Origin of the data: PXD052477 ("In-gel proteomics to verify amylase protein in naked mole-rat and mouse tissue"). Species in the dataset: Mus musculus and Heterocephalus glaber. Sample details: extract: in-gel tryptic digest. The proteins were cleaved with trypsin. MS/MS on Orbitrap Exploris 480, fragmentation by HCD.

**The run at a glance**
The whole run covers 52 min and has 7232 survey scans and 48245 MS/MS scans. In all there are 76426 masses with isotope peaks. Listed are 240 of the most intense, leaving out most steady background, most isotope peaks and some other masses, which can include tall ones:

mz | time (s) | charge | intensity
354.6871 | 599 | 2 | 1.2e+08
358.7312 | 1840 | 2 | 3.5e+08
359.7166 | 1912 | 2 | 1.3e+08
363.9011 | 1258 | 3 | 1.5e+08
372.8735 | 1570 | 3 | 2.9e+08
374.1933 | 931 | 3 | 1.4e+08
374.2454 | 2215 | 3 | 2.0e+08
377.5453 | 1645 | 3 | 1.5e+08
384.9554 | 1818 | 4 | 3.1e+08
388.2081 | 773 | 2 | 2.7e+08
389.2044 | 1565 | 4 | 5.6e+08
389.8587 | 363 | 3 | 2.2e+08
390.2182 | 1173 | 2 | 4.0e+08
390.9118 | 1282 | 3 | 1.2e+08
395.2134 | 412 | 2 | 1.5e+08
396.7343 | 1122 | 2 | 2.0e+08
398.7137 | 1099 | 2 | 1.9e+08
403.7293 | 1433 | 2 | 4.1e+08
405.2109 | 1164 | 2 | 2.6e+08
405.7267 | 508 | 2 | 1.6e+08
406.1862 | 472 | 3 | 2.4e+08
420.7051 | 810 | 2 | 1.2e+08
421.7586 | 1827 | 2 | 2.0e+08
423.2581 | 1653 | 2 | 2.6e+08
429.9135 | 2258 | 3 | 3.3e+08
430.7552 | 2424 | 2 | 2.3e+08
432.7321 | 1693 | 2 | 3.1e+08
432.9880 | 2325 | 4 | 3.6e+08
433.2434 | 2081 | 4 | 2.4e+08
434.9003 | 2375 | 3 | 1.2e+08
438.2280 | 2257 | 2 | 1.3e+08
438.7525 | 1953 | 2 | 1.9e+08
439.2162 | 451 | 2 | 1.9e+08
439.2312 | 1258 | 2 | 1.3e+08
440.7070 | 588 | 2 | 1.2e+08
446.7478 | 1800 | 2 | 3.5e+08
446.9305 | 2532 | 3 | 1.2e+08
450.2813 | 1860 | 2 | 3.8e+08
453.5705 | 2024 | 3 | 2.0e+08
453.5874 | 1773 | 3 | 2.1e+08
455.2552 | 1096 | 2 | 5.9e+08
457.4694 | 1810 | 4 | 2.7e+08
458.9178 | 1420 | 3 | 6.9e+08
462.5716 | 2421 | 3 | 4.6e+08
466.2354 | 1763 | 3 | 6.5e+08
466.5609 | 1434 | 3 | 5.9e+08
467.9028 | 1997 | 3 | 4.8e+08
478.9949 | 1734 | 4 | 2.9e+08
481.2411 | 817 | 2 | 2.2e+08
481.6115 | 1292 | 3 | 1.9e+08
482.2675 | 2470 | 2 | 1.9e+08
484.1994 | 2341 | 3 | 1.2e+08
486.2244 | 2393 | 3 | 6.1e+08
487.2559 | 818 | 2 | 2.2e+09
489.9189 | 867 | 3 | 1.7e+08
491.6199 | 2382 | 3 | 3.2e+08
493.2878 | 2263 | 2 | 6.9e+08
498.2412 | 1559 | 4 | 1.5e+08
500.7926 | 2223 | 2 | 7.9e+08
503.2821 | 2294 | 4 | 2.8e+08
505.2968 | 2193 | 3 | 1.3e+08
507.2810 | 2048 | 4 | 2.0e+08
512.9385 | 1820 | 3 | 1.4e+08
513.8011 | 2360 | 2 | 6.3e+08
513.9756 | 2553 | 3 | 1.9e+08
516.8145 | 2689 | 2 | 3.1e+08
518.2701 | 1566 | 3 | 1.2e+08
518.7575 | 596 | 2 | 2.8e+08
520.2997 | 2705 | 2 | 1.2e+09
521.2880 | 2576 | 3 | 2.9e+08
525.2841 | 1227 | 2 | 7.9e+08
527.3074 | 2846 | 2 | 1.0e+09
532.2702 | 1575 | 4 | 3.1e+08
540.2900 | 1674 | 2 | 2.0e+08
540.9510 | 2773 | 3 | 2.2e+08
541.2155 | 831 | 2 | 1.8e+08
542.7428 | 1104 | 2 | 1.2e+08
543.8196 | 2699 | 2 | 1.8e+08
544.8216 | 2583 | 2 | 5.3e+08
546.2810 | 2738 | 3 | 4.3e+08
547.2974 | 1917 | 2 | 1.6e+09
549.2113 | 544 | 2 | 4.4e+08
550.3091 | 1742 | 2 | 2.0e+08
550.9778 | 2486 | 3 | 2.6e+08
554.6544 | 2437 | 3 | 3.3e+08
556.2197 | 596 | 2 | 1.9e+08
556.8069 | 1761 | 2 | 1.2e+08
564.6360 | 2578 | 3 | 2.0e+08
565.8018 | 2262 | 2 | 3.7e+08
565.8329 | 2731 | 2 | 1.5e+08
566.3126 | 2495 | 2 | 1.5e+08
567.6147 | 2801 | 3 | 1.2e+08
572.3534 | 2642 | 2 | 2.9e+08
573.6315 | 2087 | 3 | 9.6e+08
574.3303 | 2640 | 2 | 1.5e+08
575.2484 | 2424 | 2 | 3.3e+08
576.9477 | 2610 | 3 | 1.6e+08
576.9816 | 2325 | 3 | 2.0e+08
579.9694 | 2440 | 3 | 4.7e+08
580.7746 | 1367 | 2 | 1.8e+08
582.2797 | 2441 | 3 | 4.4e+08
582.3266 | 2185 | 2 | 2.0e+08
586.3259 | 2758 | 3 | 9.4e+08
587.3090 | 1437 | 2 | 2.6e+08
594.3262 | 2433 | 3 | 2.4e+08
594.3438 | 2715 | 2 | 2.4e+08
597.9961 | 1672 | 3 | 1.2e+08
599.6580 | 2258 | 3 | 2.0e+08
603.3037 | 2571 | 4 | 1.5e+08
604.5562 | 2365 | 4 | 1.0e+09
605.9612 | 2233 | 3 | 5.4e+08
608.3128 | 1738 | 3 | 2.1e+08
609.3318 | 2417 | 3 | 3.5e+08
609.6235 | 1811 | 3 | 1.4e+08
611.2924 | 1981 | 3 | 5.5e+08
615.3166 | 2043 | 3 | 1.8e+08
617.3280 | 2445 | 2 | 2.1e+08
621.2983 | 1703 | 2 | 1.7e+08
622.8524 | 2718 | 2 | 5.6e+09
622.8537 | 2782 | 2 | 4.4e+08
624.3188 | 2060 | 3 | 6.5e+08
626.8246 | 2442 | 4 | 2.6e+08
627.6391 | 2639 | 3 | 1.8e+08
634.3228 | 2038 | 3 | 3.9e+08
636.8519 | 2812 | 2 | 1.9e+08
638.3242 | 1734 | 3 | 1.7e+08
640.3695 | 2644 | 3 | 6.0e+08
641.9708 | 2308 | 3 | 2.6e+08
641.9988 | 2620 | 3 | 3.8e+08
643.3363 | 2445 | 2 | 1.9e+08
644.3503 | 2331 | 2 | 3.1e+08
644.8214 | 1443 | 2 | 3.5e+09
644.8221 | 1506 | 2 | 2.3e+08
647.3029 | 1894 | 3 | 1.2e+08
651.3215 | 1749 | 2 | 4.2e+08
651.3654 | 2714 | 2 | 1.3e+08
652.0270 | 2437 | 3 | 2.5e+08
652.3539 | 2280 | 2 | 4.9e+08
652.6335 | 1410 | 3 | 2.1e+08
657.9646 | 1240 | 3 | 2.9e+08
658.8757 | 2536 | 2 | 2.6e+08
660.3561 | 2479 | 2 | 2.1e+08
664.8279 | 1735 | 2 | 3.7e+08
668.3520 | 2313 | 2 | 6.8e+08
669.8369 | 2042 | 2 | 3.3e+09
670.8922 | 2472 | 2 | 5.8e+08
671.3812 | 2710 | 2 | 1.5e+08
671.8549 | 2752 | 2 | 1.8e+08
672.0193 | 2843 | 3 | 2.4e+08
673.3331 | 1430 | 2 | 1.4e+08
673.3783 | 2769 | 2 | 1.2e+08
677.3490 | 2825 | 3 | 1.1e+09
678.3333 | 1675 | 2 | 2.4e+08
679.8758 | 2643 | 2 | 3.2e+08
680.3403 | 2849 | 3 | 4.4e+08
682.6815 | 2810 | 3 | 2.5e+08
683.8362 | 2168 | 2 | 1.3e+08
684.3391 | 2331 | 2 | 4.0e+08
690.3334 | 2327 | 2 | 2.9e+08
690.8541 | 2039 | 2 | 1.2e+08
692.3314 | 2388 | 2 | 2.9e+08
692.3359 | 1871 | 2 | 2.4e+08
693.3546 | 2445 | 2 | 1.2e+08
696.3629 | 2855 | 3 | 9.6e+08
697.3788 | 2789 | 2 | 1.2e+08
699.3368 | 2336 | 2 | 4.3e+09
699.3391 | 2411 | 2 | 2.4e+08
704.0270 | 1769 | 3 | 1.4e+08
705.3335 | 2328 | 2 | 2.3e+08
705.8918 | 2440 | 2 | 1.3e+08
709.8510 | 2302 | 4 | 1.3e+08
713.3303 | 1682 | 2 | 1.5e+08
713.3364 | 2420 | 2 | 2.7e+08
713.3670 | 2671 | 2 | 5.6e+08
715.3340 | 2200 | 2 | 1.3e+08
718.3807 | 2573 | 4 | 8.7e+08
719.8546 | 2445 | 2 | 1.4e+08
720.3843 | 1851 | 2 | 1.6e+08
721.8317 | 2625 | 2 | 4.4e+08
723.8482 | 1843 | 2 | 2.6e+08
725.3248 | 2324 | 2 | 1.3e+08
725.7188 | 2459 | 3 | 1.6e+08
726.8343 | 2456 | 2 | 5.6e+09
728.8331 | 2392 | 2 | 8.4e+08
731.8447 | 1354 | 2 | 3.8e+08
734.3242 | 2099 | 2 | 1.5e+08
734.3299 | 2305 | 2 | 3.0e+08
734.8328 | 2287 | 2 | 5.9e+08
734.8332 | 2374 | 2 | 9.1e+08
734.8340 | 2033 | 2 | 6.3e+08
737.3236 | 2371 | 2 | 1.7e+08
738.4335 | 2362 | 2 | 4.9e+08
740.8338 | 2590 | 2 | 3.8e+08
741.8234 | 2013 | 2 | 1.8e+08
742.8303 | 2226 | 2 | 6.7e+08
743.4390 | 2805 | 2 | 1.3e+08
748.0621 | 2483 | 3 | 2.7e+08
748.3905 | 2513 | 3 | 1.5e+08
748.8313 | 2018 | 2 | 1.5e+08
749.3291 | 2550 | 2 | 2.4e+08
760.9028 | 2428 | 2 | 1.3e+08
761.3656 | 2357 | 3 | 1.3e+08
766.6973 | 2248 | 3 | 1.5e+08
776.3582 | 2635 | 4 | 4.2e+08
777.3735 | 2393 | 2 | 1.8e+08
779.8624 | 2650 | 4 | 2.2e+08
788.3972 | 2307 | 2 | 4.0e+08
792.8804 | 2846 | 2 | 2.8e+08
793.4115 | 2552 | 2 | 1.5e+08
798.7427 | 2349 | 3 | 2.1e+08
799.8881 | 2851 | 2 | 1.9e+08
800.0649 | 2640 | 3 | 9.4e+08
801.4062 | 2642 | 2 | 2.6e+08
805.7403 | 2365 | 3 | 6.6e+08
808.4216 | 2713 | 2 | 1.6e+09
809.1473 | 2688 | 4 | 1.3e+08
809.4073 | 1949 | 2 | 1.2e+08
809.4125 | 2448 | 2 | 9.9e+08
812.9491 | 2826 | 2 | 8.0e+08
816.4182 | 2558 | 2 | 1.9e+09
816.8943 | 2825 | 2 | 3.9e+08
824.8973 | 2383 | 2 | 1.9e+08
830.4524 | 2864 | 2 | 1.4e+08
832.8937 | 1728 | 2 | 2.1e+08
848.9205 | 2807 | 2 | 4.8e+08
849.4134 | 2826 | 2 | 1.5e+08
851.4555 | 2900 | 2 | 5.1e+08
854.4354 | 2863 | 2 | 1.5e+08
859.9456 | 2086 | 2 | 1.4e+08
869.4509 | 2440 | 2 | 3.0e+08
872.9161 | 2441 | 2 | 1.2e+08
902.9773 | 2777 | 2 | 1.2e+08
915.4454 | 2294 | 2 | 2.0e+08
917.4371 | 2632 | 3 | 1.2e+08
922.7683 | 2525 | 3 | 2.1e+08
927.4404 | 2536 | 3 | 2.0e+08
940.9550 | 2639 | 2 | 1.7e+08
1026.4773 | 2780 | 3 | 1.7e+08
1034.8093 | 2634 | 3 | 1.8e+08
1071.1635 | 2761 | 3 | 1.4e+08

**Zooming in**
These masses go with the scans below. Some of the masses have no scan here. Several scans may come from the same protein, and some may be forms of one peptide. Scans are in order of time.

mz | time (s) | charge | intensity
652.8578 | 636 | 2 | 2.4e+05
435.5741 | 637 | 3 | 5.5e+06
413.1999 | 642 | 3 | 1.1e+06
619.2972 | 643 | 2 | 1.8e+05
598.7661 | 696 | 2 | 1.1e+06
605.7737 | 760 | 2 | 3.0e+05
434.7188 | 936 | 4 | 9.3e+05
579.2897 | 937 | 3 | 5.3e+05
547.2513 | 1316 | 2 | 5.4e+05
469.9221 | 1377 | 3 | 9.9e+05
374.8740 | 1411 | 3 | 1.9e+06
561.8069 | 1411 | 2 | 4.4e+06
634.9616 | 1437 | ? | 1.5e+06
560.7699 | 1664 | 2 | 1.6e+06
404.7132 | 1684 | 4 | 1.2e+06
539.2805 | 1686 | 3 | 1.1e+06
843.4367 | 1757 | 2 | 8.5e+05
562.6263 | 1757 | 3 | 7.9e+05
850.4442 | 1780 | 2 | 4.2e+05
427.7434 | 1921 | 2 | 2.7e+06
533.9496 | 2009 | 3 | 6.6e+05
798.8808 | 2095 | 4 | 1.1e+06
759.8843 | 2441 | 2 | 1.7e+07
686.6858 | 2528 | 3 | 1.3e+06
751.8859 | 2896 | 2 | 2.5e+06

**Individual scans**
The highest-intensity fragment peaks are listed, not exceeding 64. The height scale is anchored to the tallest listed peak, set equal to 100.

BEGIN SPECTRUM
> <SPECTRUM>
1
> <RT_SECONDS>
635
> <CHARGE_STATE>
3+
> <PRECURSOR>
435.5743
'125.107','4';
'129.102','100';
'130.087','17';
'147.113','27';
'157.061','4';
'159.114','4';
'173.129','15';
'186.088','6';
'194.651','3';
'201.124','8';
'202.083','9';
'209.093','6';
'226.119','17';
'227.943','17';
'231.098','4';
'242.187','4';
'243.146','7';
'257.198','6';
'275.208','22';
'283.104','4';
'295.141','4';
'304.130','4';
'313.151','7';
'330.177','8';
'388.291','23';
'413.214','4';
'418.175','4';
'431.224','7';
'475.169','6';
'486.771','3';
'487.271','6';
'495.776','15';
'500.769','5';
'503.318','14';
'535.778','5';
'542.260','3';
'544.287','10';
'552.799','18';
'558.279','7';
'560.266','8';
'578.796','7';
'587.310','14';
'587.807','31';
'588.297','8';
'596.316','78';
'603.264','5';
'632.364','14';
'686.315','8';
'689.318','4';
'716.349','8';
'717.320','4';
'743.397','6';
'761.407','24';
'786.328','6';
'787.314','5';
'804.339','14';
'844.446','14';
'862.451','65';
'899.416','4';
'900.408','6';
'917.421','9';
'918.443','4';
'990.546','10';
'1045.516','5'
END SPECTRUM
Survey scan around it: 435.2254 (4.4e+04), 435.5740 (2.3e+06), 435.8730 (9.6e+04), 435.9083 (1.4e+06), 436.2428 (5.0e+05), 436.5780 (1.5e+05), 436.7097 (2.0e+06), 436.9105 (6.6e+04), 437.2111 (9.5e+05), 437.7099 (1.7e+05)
Identified fragments:
* 147.113 = y1
* 275.208 = y2
* 388.291 = y3
* 194.651 = y3^2+
* 503.318 = y4
* 632.364 = y5
* 761.407 = y6
* 862.451 = y7
* 990.546 = y8
* 495.776 = y8^2+
* 552.799 = y9^2+
* 596.316 = y10^2+
* 201.124 = b2
* 917.421 = b8
* 129.102 = y1-H2O
* 130.087 = y1-NH3
* 257.198 = y2-H2O
* 743.397 = y6-H2O
* 844.446 = y7-H2O
* 486.771 = y8-H2O^2+
* 544.287 = y9-NH3^2+
* 587.310 = y10-H2O^2+
* 587.807 = y10-NH3^2+
* 899.416 = b8-H2O
* 173.129 = a2
* 202.083 = int. SN
* 231.098 = int. TE
* 242.187 = int. IK
* 243.146 = int. NK
* 330.177 = int. SNK
* 431.224 = int. SNKT
* 475.169 = int. TEED
ID: LSNKTEEDIKK 99%

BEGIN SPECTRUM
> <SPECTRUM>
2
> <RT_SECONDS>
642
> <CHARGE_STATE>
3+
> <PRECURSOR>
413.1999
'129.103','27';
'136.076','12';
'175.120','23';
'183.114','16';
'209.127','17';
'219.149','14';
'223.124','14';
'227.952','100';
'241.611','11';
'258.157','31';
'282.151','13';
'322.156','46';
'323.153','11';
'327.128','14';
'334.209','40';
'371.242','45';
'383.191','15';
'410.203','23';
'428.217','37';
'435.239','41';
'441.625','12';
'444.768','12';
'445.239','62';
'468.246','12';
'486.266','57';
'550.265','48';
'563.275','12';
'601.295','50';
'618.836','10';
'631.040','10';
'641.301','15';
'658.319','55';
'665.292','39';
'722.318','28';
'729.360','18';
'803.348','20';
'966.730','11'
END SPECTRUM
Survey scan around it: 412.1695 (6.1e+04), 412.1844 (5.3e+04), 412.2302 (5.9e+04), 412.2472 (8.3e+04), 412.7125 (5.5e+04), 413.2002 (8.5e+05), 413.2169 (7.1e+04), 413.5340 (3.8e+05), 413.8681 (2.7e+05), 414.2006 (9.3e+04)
Identified fragments:
* 175.120 = y1
* 322.156 = y2
* 435.239 = y3
* 550.265 = y4
* 665.292 = y5
* 722.318 = y6
* 445.239 = b4
* 223.124 = b4^2+
* 803.348 = b8
* 258.157 = y2-CH4SO
* 371.242 = y3-CH4SO
* 486.266 = y4-CH4SO
* 601.295 = y5-CH4SO
* 658.319 = y6-CH4SO
* 428.217 = b4-NH3
ID: KSTQAGDDLM[Oxidation]R 99%

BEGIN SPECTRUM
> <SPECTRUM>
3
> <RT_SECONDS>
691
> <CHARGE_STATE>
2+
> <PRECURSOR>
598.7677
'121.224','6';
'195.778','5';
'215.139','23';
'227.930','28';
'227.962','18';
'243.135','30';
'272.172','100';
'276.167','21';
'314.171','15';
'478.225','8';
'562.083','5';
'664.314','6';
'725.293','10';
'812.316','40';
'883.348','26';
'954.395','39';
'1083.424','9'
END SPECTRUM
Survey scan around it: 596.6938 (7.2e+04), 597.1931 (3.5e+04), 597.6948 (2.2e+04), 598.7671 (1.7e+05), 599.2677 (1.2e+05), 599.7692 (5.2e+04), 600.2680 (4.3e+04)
Identified fragments:
* 276.167 = y2
* 478.225 = y4
* 725.293 = y6
* 812.316 = y7
* 883.348 = y8
* 954.395 = y9
* 1083.424 = y10
* 243.135 = b2
* 314.171 = b3
* 215.139 = a2
ID: LEAASC[Carbamidomethyl]SSDTR 99%

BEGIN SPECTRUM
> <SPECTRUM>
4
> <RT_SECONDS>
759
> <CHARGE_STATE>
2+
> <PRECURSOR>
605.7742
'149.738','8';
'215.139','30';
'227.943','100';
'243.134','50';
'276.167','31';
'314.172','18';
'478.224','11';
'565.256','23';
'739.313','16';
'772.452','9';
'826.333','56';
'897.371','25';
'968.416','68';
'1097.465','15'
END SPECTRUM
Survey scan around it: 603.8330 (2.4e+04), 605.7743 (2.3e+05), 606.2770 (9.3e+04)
Against scan 3, the neutral mass is about 14.01 Da heavier. Recurring here: that scan's b2, b3, y2 and y4. Moved by the same mass: that scan's y6 to 739.313, y7 to 826.333, y8 to 897.371, y9 to 968.416.
Identified fragments:
* 276.167 = y2
* 478.224 = y4
* 565.256 = y5
* 739.313 = y6
* 826.333 = y7
* 897.371 = y8
* 968.416 = y9
* 1097.465 = y10
* 243.134 = b2
* 314.172 = b3
* 215.139 = a2
ID: LEAASC[Propionamide]SSDTR 90%

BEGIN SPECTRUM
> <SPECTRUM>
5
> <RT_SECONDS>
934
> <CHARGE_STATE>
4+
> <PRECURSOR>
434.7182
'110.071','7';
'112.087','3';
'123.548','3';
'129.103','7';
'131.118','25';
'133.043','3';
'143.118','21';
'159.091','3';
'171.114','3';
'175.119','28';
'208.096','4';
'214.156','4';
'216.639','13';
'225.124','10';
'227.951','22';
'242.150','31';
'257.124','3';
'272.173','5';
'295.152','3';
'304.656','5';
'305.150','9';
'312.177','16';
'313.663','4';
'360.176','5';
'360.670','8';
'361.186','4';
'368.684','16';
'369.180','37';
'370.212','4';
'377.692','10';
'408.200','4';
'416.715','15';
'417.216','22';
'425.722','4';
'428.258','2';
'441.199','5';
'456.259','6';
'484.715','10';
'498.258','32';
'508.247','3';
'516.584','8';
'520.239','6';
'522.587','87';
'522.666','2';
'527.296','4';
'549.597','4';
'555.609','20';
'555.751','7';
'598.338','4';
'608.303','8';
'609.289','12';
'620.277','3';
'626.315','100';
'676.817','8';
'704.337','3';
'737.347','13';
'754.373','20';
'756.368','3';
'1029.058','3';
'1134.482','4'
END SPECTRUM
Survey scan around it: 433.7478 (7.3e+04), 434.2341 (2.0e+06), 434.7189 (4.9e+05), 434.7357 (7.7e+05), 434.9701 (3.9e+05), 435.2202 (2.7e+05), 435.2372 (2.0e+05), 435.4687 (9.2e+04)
Identified fragments:
* 175.119 = y1
* 216.639 = y3^2+
* 361.186 = y6^2+
* 441.199 = y7^2+
* 484.715 = y8^2+
* 520.239 = y9^2+
* 555.751 = y10^2+
* 620.277 = y11^2+
* 676.817 = y12^2+
* 522.587 = y14^3+
* 555.609 = y15^3+
* 171.114 = b2
* 508.247 = b10^2+
* 704.337 = y6-NH3
* 143.118 = a2
* 456.259 = int. GRLE
* 112.087 = imm(R-NH3)
* 133.043 = imm(C(cam))
ID: AVGRLEAASC[Carbamidomethyl]SSDTRR 99%

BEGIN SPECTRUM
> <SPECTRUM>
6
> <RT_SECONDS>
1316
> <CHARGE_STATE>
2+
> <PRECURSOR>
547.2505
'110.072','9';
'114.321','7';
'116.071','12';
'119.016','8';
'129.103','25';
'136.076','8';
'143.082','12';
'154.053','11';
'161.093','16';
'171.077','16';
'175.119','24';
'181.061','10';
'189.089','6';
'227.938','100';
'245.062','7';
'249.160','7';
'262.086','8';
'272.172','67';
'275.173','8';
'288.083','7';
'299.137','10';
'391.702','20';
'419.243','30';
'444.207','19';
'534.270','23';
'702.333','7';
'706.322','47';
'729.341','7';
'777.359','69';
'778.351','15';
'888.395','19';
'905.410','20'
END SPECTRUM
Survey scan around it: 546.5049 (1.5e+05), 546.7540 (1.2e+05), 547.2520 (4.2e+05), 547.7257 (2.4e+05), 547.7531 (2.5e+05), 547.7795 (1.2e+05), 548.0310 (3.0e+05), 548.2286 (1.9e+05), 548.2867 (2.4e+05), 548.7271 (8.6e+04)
Identified fragments:
* 175.119 = y1
* 419.243 = y3
* 534.270 = y4
* 706.322 = y6
* 777.359 = y7
* 905.410 = y8
* 189.089 = b2
* 888.395 = y8-NH3
* 444.207 = y8-H2O^2+
* 171.077 = b2-H2O
* 299.137 = b3-H2O
* 161.093 = a2
* 288.083 = int. GDD
ID: STQAGDDLMR 99%

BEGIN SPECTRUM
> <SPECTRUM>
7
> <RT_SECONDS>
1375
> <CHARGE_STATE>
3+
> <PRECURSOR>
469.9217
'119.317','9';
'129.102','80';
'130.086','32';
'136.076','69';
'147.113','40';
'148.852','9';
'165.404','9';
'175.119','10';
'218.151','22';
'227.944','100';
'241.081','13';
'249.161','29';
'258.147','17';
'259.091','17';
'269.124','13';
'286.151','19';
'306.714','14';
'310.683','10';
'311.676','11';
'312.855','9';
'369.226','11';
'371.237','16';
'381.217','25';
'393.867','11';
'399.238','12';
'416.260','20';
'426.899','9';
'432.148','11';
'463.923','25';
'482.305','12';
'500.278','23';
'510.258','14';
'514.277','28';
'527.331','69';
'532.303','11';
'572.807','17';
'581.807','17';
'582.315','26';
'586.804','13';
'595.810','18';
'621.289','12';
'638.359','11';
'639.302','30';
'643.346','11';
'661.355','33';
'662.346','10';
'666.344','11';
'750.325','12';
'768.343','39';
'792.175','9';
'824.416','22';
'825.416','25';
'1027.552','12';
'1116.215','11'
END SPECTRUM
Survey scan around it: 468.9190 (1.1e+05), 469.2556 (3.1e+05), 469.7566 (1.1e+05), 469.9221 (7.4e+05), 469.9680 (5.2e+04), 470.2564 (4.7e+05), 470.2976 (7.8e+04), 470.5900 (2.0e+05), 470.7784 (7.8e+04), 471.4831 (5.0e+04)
Identified fragments:
* 147.113 = y1
* 218.151 = y2
* 381.217 = y3
* 510.258 = y4
* 639.302 = y5
* 768.343 = y6
* 286.151 = b2
* 399.238 = b3
* 527.331 = b4
* 1027.552 = b8
* 514.277 = b8^2+
* 595.810 = b9^2+
* 129.102 = y1-H2O
* 130.086 = y1-NH3
* 621.289 = y5-H2O
* 750.325 = y6-H2O
* 269.124 = b2-NH3
* 586.804 = b9-H2O^2+
* 371.237 = a3
* 463.923 = parent-H2O^3+
* 241.081 = int. EE-H2O
* 259.091 = int. EE
* 136.076 = imm(Y)
ID: ERIKIEEEYAK 99%

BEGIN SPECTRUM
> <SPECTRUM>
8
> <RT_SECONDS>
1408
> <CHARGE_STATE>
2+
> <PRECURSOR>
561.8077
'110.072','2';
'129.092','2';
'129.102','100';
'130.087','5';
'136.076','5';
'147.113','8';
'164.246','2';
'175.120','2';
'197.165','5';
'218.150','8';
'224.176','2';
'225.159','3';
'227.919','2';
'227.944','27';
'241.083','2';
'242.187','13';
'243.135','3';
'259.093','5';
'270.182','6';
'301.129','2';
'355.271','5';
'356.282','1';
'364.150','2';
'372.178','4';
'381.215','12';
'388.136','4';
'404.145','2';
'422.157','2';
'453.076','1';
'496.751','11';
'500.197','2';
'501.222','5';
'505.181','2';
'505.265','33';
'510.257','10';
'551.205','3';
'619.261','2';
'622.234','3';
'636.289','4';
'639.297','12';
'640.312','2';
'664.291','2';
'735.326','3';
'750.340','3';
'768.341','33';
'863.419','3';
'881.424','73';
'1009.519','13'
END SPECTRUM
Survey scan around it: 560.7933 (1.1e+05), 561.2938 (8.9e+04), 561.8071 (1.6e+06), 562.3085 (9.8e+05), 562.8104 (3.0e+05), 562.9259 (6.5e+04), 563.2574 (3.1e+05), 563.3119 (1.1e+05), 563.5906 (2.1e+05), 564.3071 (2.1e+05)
Against scan 7, the neutral mass is about 285.14 Da lighter. The peaks in common include that scan's y1, y2, y3, y4, y5 and y6. Shifted by that mass: that scan's b4 to 242.187 (b2 here).
Identified fragments:
* 147.113 = y1
* 218.150 = y2
* 381.215 = y3
* 510.257 = y4
* 639.297 = y5
* 768.341 = y6
* 881.424 = y7
* 1009.519 = y8
* 505.265 = y8^2+
* 242.187 = b2
* 355.271 = b3
* 129.102 = y1-H2O
* 130.087 = y1-NH3
* 750.340 = y6-H2O
* 863.419 = y7-H2O
* 496.751 = y8-NH3^2+
* 224.176 = b2-H2O
* 225.159 = b2-NH3
* 241.083 = int. EE-H2O
* 243.135 = int. IE
* 259.093 = int. EE
* 364.150 = int. EYA
* 372.178 = int. IEE
* 388.136 = int. EEE
* 404.145 = int. EEY-H2O
* 422.157 = int. EEY
* 501.222 = int. IEEE
* 136.076 = imm(Y)
ID: IKIEEEYAK 99%

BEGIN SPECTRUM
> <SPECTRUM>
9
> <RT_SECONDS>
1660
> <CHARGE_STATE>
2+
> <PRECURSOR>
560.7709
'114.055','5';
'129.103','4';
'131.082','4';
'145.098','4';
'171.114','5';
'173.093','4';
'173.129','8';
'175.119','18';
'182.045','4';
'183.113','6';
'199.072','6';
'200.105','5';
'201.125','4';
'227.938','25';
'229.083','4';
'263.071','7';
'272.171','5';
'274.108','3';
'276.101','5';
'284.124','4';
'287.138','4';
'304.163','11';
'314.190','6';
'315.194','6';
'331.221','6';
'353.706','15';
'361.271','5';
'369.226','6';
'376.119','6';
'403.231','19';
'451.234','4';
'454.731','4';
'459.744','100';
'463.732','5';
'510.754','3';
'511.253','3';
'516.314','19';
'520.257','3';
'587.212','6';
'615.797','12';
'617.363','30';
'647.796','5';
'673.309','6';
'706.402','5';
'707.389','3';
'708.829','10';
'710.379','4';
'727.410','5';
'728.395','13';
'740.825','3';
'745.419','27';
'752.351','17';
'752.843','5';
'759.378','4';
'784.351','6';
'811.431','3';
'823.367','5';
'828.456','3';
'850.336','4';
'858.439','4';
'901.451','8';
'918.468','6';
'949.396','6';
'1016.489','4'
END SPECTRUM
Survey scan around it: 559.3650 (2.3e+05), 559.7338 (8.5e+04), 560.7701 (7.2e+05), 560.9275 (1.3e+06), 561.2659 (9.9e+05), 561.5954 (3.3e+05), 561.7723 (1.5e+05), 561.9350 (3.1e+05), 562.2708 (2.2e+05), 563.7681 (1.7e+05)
Identified fragments:
* 175.119 = y1
* 304.163 = y2
* 403.231 = y3
* 516.314 = y4
* 617.363 = y5
* 745.419 = y6
* 114.055 = b1
* 229.083 = b2
* 376.119 = b3
* 287.138 = y2-NH3
* 727.410 = y6-H2O
* 728.395 = y6-NH3
* 828.456 = y7-CH4SO
* 587.212 = b5-H2O
ID: [Acetyl]-ADM[Oxidation]QTLVER 99%

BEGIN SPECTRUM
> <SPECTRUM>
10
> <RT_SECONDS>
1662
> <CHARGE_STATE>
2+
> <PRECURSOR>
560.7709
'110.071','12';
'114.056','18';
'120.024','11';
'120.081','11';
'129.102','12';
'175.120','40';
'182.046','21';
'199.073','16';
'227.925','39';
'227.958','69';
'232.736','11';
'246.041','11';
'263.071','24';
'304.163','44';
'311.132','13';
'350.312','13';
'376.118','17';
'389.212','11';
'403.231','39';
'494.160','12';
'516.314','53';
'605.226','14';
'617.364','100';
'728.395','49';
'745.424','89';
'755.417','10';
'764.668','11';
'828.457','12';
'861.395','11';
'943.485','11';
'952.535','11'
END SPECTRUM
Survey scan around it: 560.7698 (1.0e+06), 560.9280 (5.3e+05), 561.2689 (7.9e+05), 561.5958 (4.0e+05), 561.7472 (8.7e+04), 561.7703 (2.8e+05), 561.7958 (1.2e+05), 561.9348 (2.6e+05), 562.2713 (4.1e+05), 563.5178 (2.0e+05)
Same precursor as scan 9 and at about the same time. Shared peaks include that scan's b1, b3, y1, y2, y3, y4, y5 and y6.
Identified fragments:
* 175.120 = y1
* 304.163 = y2
* 403.231 = y3
* 516.314 = y4
* 617.364 = y5
* 745.424 = y6
* 114.056 = b1
* 376.118 = b3
* 605.226 = b5
* 728.395 = y6-NH3
* 828.457 = y7-CH4SO
* 943.485 = y8-CH4SO
* 263.071 = int. DM[Oxidation]
ID: [Acetyl]-ADM[Oxidation]QTLVER 99%

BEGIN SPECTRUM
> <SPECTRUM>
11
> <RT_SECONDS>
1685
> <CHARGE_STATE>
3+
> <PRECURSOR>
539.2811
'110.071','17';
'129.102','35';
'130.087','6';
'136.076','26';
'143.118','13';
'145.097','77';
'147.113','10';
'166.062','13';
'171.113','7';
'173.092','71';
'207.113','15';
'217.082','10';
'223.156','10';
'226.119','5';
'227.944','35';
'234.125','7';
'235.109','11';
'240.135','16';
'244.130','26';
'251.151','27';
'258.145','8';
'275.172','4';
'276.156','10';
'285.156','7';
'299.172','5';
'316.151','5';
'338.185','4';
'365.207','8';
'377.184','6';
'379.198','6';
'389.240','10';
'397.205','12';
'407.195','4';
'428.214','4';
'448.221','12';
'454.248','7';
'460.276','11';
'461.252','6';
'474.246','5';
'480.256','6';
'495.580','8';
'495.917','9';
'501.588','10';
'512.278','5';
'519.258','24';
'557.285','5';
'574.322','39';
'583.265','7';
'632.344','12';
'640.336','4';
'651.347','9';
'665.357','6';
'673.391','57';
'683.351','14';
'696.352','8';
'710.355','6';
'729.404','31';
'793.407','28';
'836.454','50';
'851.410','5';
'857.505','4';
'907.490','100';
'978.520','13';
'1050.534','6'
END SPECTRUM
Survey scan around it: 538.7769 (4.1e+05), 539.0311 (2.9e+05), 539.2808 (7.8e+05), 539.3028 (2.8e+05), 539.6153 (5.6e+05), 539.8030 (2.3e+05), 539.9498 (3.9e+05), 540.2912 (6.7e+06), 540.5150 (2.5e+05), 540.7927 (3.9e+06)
Identified fragments:
* 583.265 = y4
* 696.352 = y5
* 793.407 = y6
* 397.205 = y6^2+
* 461.252 = y7^2+
* 1050.534 = y8
* 683.351 = y11^2+
* 501.588 = y12^3+
* 251.151 = b2
* 338.185 = b3
* 729.404 = y6-CH4SO
* 365.207 = y6-CH4SO^2+
* 857.505 = y7-CH4SO
* 651.347 = y11-CH4SO^2+
* 223.156 = a2
* 110.071 = imm(H)
ID: LHSEVEKPLM[Oxidation]NFR 90%

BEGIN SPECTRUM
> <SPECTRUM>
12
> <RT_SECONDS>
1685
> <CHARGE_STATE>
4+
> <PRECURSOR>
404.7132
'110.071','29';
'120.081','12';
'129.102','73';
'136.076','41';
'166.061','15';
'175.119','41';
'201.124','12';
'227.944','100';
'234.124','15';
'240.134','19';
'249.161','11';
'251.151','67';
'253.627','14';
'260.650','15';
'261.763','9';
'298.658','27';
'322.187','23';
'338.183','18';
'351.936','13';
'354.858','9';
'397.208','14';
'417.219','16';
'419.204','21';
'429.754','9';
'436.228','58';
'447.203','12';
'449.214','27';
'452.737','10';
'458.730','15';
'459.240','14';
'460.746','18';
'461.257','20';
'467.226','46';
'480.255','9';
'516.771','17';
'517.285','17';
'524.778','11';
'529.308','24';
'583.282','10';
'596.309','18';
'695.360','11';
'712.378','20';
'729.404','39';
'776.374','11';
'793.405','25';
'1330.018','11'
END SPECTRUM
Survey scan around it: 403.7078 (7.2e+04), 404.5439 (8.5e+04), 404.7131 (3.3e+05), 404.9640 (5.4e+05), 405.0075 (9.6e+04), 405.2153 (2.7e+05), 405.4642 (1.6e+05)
Same neutral mass as scan 11, in a different charge state and at about the same time. Shared peaks include scan 11's b2, b3, y6, y6^2+ and y7^2+.
Identified fragments:
* 175.119 = y1
* 322.187 = y2
* 436.228 = y3
* 793.405 = y6
* 397.208 = y6^2+
* 461.257 = y7^2+
* 251.151 = b2
* 338.183 = b3
* 467.226 = b4
* 460.746 = b8^2+
* 517.285 = b9^2+
* 419.204 = y3-NH3
* 729.404 = y6-CH4SO
* 776.374 = y6-NH3
* 452.737 = y7-NH3^2+
* 516.771 = y8-H2O^2+
* 449.214 = b4-H2O
* 110.071 = imm(H)
* 120.081 = imm(F)
ID: LHSEVEKPLM[Oxidation]NFR 99%

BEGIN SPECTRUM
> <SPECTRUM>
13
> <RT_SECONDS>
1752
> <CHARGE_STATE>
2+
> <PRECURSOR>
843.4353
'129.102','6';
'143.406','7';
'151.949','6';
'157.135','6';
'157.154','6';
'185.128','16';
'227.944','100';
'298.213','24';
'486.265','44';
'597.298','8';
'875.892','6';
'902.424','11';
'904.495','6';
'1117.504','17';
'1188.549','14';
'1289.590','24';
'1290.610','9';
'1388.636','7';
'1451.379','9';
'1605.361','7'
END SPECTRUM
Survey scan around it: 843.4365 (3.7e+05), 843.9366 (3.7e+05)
Identified fragments:
* 486.265 = y5
* 902.424 = y8
* 1117.504 = y10
* 1188.549 = y11
* 1289.590 = y12
* 1388.636 = y13
* 185.128 = b2
* 298.213 = b3
* 129.102 = y1-H2O
* 597.298 = y6-NH3
* 157.135 = a2
ID: ALLVTASQC[Carbamidomethyl]QQPAGNK 90%

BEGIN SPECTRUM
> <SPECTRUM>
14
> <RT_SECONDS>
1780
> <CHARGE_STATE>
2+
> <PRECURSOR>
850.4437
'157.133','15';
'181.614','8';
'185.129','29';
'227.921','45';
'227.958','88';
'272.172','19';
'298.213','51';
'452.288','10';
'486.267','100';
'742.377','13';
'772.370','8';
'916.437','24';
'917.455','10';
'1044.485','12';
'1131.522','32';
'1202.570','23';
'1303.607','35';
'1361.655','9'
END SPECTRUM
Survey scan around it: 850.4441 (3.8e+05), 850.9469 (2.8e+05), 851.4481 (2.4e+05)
Against scan 13, the neutral mass is about 14.02 Da heavier. Recurring here: that scan's b2, b3 and y5. Shifted by that mass: that scan's y8 to 916.437, y10 to 1131.522, y11 to 1202.570, y12 to 1303.607.
Identified fragments:
* 486.267 = y5
* 916.437 = y8
* 1044.485 = y9
* 1131.522 = y10
* 1202.570 = y11
* 1303.607 = y12
* 185.129 = b2
* 298.213 = b3
* 157.133 = a2
ID: ALLVTASQC[Propionamide]QQPAGNK 75%; or other 25%

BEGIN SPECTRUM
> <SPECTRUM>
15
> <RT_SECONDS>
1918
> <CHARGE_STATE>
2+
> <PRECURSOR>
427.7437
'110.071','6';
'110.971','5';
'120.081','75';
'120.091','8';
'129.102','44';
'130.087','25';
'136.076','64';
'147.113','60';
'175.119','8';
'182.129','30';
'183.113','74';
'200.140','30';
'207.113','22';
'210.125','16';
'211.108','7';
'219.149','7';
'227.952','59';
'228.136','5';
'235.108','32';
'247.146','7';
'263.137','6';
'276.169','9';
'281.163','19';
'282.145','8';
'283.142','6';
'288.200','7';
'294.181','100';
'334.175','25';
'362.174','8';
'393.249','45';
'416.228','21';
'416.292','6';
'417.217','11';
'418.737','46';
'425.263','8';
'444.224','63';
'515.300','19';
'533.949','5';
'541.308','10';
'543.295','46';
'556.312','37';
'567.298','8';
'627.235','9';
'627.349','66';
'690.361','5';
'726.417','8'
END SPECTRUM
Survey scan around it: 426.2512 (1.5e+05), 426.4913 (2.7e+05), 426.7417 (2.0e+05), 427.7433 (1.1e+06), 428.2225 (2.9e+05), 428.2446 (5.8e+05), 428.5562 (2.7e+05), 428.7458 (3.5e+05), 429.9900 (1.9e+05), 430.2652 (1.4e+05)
Identified fragments:
* 147.113 = y1
* 294.181 = y2
* 393.249 = y3
* 556.312 = y4
* 627.349 = y5
* 726.417 = y6
* 228.136 = b2
* 129.102 = y1-H2O
* 130.087 = y1-NH3
* 276.169 = y2-H2O
* 210.125 = b2-H2O
* 211.108 = b2-NH3
* 281.163 = b3-H2O
* 282.145 = b3-NH3
* 444.224 = b4-H2O
* 543.295 = b5-H2O
* 690.361 = b6-H2O
* 200.140 = a2
* 418.737 = parent-H2O^2+
* 207.113 = int. AY-CO
* 219.149 = int. VF-CO
* 235.108 = int. AY
* 247.146 = int. VF
* 263.137 = int. YV
* 334.175 = int. VAY
* 120.081 = imm(F)
* 136.076 = imm(Y)
ID: QVAYVFK 99%

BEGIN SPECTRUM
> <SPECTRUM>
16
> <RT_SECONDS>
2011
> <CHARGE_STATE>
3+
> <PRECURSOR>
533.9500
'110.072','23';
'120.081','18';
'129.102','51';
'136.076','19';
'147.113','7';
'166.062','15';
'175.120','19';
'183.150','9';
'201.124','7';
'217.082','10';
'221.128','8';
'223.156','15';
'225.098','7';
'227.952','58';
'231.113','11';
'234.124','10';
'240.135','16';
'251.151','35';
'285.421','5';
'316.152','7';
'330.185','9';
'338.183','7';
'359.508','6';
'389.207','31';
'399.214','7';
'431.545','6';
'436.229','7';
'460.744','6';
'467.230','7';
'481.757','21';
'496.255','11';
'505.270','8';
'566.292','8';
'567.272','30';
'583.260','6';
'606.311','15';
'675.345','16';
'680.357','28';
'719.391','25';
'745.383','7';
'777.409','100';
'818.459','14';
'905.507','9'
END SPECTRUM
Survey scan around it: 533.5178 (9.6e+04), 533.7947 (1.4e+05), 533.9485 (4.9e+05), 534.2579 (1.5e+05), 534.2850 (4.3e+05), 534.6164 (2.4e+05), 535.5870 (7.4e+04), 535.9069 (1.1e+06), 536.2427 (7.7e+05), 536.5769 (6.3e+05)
Against scan 11, this peptide measures about 15.99 Da lighter. Shared peaks include that scan's b2 and b3. Moved by the same mass, divided by the ion's charge: that scan's y4 to 567.272, y5 to 680.357, y6 to 777.409, y6^2+ to 389.207, y11^2+ to 675.345.
Identified fragments:
* 175.120 = y1
* 436.229 = y3
* 567.272 = y4
* 680.357 = y5
* 777.409 = y6
* 389.207 = y6^2+
* 905.507 = y7
* 675.345 = y11^2+
* 496.255 = y12^3+
* 251.151 = b2
* 338.183 = b3
* 467.230 = b4
* 566.292 = b5
* 460.744 = b8^2+
* 223.156 = a2
* 217.082 = int. SE
* 225.098 = int. HS
* 316.152 = int. SEV
* 110.072 = imm(H)
* 120.081 = imm(F)
ID: LHSEVEKPLMNFR 99%

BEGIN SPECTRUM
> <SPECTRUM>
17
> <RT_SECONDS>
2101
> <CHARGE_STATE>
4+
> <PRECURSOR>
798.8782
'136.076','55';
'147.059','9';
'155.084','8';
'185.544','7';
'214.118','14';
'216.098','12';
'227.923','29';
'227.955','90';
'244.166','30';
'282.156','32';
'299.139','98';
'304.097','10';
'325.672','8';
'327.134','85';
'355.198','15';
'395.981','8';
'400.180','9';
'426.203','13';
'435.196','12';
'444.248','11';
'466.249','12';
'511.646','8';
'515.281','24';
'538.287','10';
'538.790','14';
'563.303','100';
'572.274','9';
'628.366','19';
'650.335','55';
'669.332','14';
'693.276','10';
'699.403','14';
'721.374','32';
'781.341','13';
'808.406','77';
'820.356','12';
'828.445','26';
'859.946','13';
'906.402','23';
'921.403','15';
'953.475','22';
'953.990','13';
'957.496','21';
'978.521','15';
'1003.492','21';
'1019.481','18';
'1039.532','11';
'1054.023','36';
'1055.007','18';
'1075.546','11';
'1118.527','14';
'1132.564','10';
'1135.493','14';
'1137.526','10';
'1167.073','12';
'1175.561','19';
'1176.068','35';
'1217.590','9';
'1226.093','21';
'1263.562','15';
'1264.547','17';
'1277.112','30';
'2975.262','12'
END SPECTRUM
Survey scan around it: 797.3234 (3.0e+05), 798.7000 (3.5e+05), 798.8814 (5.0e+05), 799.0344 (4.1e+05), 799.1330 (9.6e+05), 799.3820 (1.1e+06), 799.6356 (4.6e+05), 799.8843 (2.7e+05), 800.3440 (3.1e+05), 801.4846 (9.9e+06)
Identified fragments:
* 466.249 = y4
* 563.303 = y5
* 282.156 = y5^2+
* 650.335 = y6
* 325.672 = y6^2+
* 721.374 = y7
* 808.406 = y8
* 978.521 = y10
* 538.287 = y11^2+
* 1003.492 = y19^2+
* 669.332 = y19^3+
* 1054.023 = y20^2+
* 1118.527 = y21^2+
* 1175.561 = y22^2+
* 1226.093 = y23^2+
* 327.134 = b2
* 426.203 = b3
* 1217.590 = y23-NH3^2+
* 1263.562 = b23-NH3^2+
* 299.139 = a2
* 214.118 = int. VN
* 216.098 = int. NT
* 355.198 = int. SPGI
* 136.076 = imm(Y)
* 1176.068 = y22^2+ isotope
ID: YYVNTTTNETTWERPSSSPGISASPGPHR 99%

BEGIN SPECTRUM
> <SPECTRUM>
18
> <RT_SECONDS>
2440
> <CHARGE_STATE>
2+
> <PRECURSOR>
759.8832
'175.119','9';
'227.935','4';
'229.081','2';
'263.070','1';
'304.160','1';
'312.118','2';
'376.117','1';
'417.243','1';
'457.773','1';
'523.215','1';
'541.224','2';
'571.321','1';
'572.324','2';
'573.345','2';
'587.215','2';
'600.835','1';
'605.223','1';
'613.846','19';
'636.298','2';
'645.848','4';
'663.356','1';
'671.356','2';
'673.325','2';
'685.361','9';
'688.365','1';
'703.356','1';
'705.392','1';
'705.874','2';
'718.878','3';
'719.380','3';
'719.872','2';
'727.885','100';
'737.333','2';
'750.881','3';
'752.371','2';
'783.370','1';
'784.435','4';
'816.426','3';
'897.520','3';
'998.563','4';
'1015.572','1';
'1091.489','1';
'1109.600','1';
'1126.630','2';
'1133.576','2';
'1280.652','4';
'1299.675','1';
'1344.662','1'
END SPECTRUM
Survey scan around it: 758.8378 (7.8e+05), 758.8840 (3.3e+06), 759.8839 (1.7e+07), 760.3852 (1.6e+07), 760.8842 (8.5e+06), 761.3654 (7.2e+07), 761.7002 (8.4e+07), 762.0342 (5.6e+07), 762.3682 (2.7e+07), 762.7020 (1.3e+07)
Against scan 9, this peptide measures about 398.22 Da heavier. Recurring here: scan 9's b2, b3, y1 and y2. Shifted by that mass: scan 9's y5 to 1015.572 (y8 here).
Identified fragments:
* 175.119 = y1
* 304.160 = y2
* 417.243 = y3
* 573.345 = y4
* 457.773 = y7^2+
* 1015.572 = y8
* 572.324 = y9^2+
* 645.848 = y10^2+
* 703.356 = y11^2+
* 229.081 = b2
* 376.117 = b3
* 605.223 = b5
* 1344.662 = b11
* 685.361 = y5-NH3
* 784.435 = y6-NH3
* 897.520 = y7-NH3
* 998.563 = y8-NH3
* 1126.630 = y9-NH3
* 613.846 = y10-CH4SO^2+
* 671.356 = y11-CH4SO^2+
* 312.118 = b3-CH4SO
* 541.224 = b5-CH4SO
* 587.215 = b5-H2O
* 1280.652 = b11-CH4SO
* 727.885 = parent-CH4SO^2+
* 750.881 = parent-H2O^2+
ID: [Acetyl]-ADM[Oxidation]QTLVERLER 99%

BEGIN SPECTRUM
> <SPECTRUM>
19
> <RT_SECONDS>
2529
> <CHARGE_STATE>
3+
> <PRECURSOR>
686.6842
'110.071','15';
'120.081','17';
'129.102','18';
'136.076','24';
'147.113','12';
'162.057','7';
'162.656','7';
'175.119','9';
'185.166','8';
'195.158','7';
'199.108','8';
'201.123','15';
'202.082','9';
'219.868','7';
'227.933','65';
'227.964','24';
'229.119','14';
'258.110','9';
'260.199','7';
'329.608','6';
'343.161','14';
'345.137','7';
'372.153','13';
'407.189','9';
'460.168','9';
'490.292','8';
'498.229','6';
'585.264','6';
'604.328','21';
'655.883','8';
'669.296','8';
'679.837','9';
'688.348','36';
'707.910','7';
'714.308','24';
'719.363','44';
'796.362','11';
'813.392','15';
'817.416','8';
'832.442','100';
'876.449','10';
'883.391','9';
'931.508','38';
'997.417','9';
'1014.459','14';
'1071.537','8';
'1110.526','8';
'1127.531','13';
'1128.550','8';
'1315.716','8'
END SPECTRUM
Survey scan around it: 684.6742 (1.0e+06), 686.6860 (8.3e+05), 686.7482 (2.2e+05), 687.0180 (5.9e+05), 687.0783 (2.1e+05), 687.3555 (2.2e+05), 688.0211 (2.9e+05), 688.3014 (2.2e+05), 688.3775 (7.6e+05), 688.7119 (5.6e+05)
Identified fragments:
* 147.113 = y1
* 260.199 = y2
* 490.292 = y4
* 604.328 = y5
* 719.363 = y6
* 832.442 = y7
* 931.508 = y8
* 229.119 = b2
* 343.161 = b3
* 714.308 = b6
* 1014.459 = b9
* 1127.531 = b10
* 129.102 = y1-H2O
* 796.362 = b7-NH3
* 883.391 = b8-NH3
* 997.417 = b9-NH3
* 1110.526 = b10-NH3
* 201.123 = a2
* 202.082 = int. SN
* 258.110 = int. QE
* 372.153 = int. ENQ
* 460.168 = int. DNTE
ID: VENQENVSNLVIDNTELK 99%

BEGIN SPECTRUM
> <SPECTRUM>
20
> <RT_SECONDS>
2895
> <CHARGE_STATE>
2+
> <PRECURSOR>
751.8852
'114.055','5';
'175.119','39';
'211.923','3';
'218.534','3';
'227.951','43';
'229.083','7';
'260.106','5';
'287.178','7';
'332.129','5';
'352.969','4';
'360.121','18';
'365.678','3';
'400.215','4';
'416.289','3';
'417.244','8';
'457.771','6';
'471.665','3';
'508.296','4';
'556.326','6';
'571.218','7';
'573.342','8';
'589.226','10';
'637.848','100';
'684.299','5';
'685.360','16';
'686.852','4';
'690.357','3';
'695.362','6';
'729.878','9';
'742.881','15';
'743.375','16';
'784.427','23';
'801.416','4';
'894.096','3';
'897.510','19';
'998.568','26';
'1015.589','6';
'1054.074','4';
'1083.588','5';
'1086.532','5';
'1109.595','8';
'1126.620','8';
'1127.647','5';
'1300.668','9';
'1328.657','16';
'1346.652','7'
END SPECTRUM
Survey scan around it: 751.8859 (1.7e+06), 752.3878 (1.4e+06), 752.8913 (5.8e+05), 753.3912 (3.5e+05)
Compared with scan 18, this peptide measures about 16.00 Da lighter. The peaks in common include that scan's b2, y1, y3, y4, y7^2+ and y8. Moved by the same mass, divided by the ion's charge: scan 18's b3 to 360.121, b5 to 589.226, b11 to 1328.657, y10^2+ to 637.848, y11^2+ to 695.362.
Identified fragments:
* 175.119 = y1
* 417.244 = y3
* 573.342 = y4
* 457.771 = y7^2+
* 1015.589 = y8
* 508.296 = y8^2+
* 637.848 = y10^2+
* 695.362 = y11^2+
* 114.055 = b1
* 229.083 = b2
* 360.121 = b3
* 589.226 = b5
* 1086.532 = b9
* 1328.657 = b11
* 400.215 = y3-NH3
* 556.326 = y4-NH3
* 685.360 = y5-NH3
* 784.427 = y6-NH3
* 897.510 = y7-NH3
* 998.568 = y8-NH3
* 1126.620 = y9-NH3
* 686.852 = y11-NH3^2+
* 571.218 = b5-H2O
* 684.299 = b6-H2O
* 332.129 = a3
* 742.881 = parent-H2O^2+
* 743.375 = parent-NH3^2+
* 260.106 = int. MQ
ID: [Acetyl]-ADMQTLVERLER 99%

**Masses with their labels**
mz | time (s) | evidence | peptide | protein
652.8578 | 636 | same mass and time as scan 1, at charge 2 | LSNKTEEDIKK | Gas7
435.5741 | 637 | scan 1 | LSNKTEEDIKK | Gas7
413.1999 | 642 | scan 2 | KSTQAGDDLM[Oxidation]R | Gas7
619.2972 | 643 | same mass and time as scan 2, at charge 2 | KSTQAGDDLM[Oxidation]R | Gas7
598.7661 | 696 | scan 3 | LEAASC[Carbamidomethyl]SSDTR | CAP1
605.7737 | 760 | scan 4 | LEAASC[Propionamide]SSDTR | CAP1
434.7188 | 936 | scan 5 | AVGRLEAASC[Carbamidomethyl]SSDTRR | CAP1
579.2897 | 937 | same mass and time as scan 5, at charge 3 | AVGRLEAASC[Carbamidomethyl]SSDTRR | CAP1
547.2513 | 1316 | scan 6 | STQAGDDLMR | Gas7
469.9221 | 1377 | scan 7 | ERIKIEEEYAK | Gas7
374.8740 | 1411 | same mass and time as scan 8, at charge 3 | IKIEEEYAK | Gas7
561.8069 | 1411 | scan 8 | IKIEEEYAK | Gas7
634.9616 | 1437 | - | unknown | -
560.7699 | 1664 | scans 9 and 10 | [Acetyl]-ADM[Oxidation]QTLVER | CAP1
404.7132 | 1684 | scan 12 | LHSEVEKPLM[Oxidation]NFR | Gas7
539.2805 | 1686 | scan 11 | LHSEVEKPLM[Oxidation]NFR | Gas7
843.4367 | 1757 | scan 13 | ALLVTASQC[Carbamidomethyl]QQPAGNK | CAP1
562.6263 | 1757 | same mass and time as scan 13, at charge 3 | ALLVTASQC[Carbamidomethyl]QQPAGNK | CAP1
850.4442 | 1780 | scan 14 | ALLVTASQC[Propionamide]QQPAGNK (uncertain) | CAP1, if the peptide is right
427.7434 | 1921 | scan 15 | QVAYVFK | CAP1
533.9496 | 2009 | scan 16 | LHSEVEKPLMNFR | Gas7
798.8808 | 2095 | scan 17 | YYVNTTTNETTWERPSSSPGISASPGPHR | a variant or close relative of Gas7
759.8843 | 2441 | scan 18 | [Acetyl]-ADM[Oxidation]QTLVERLER | CAP1
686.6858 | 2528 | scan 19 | VENQENVSNLVIDNTELK | CAP1
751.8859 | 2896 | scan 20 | [Acetyl]-ADMQTLVERLER | CAP1

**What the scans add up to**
- Scans 1, 2, 6, 7, 8, 11, 12, 16 and 17: 7 peptides of Growth arrest-specific protein 7 (Gas7, Q60780, Mus musculus) or of its close relatives.
- Scans 3, 4, 5, 9, 10, 13, 15, 18, 19 and 20: 7 peptides of Adenylyl cyclase-associated protein (CAP1, A0A0P6JAU9, Heterocephalus glaber). These scans cover residues 2-29, 86-101 and 332-356 of its 476 residues. Scan 14 may belong here too.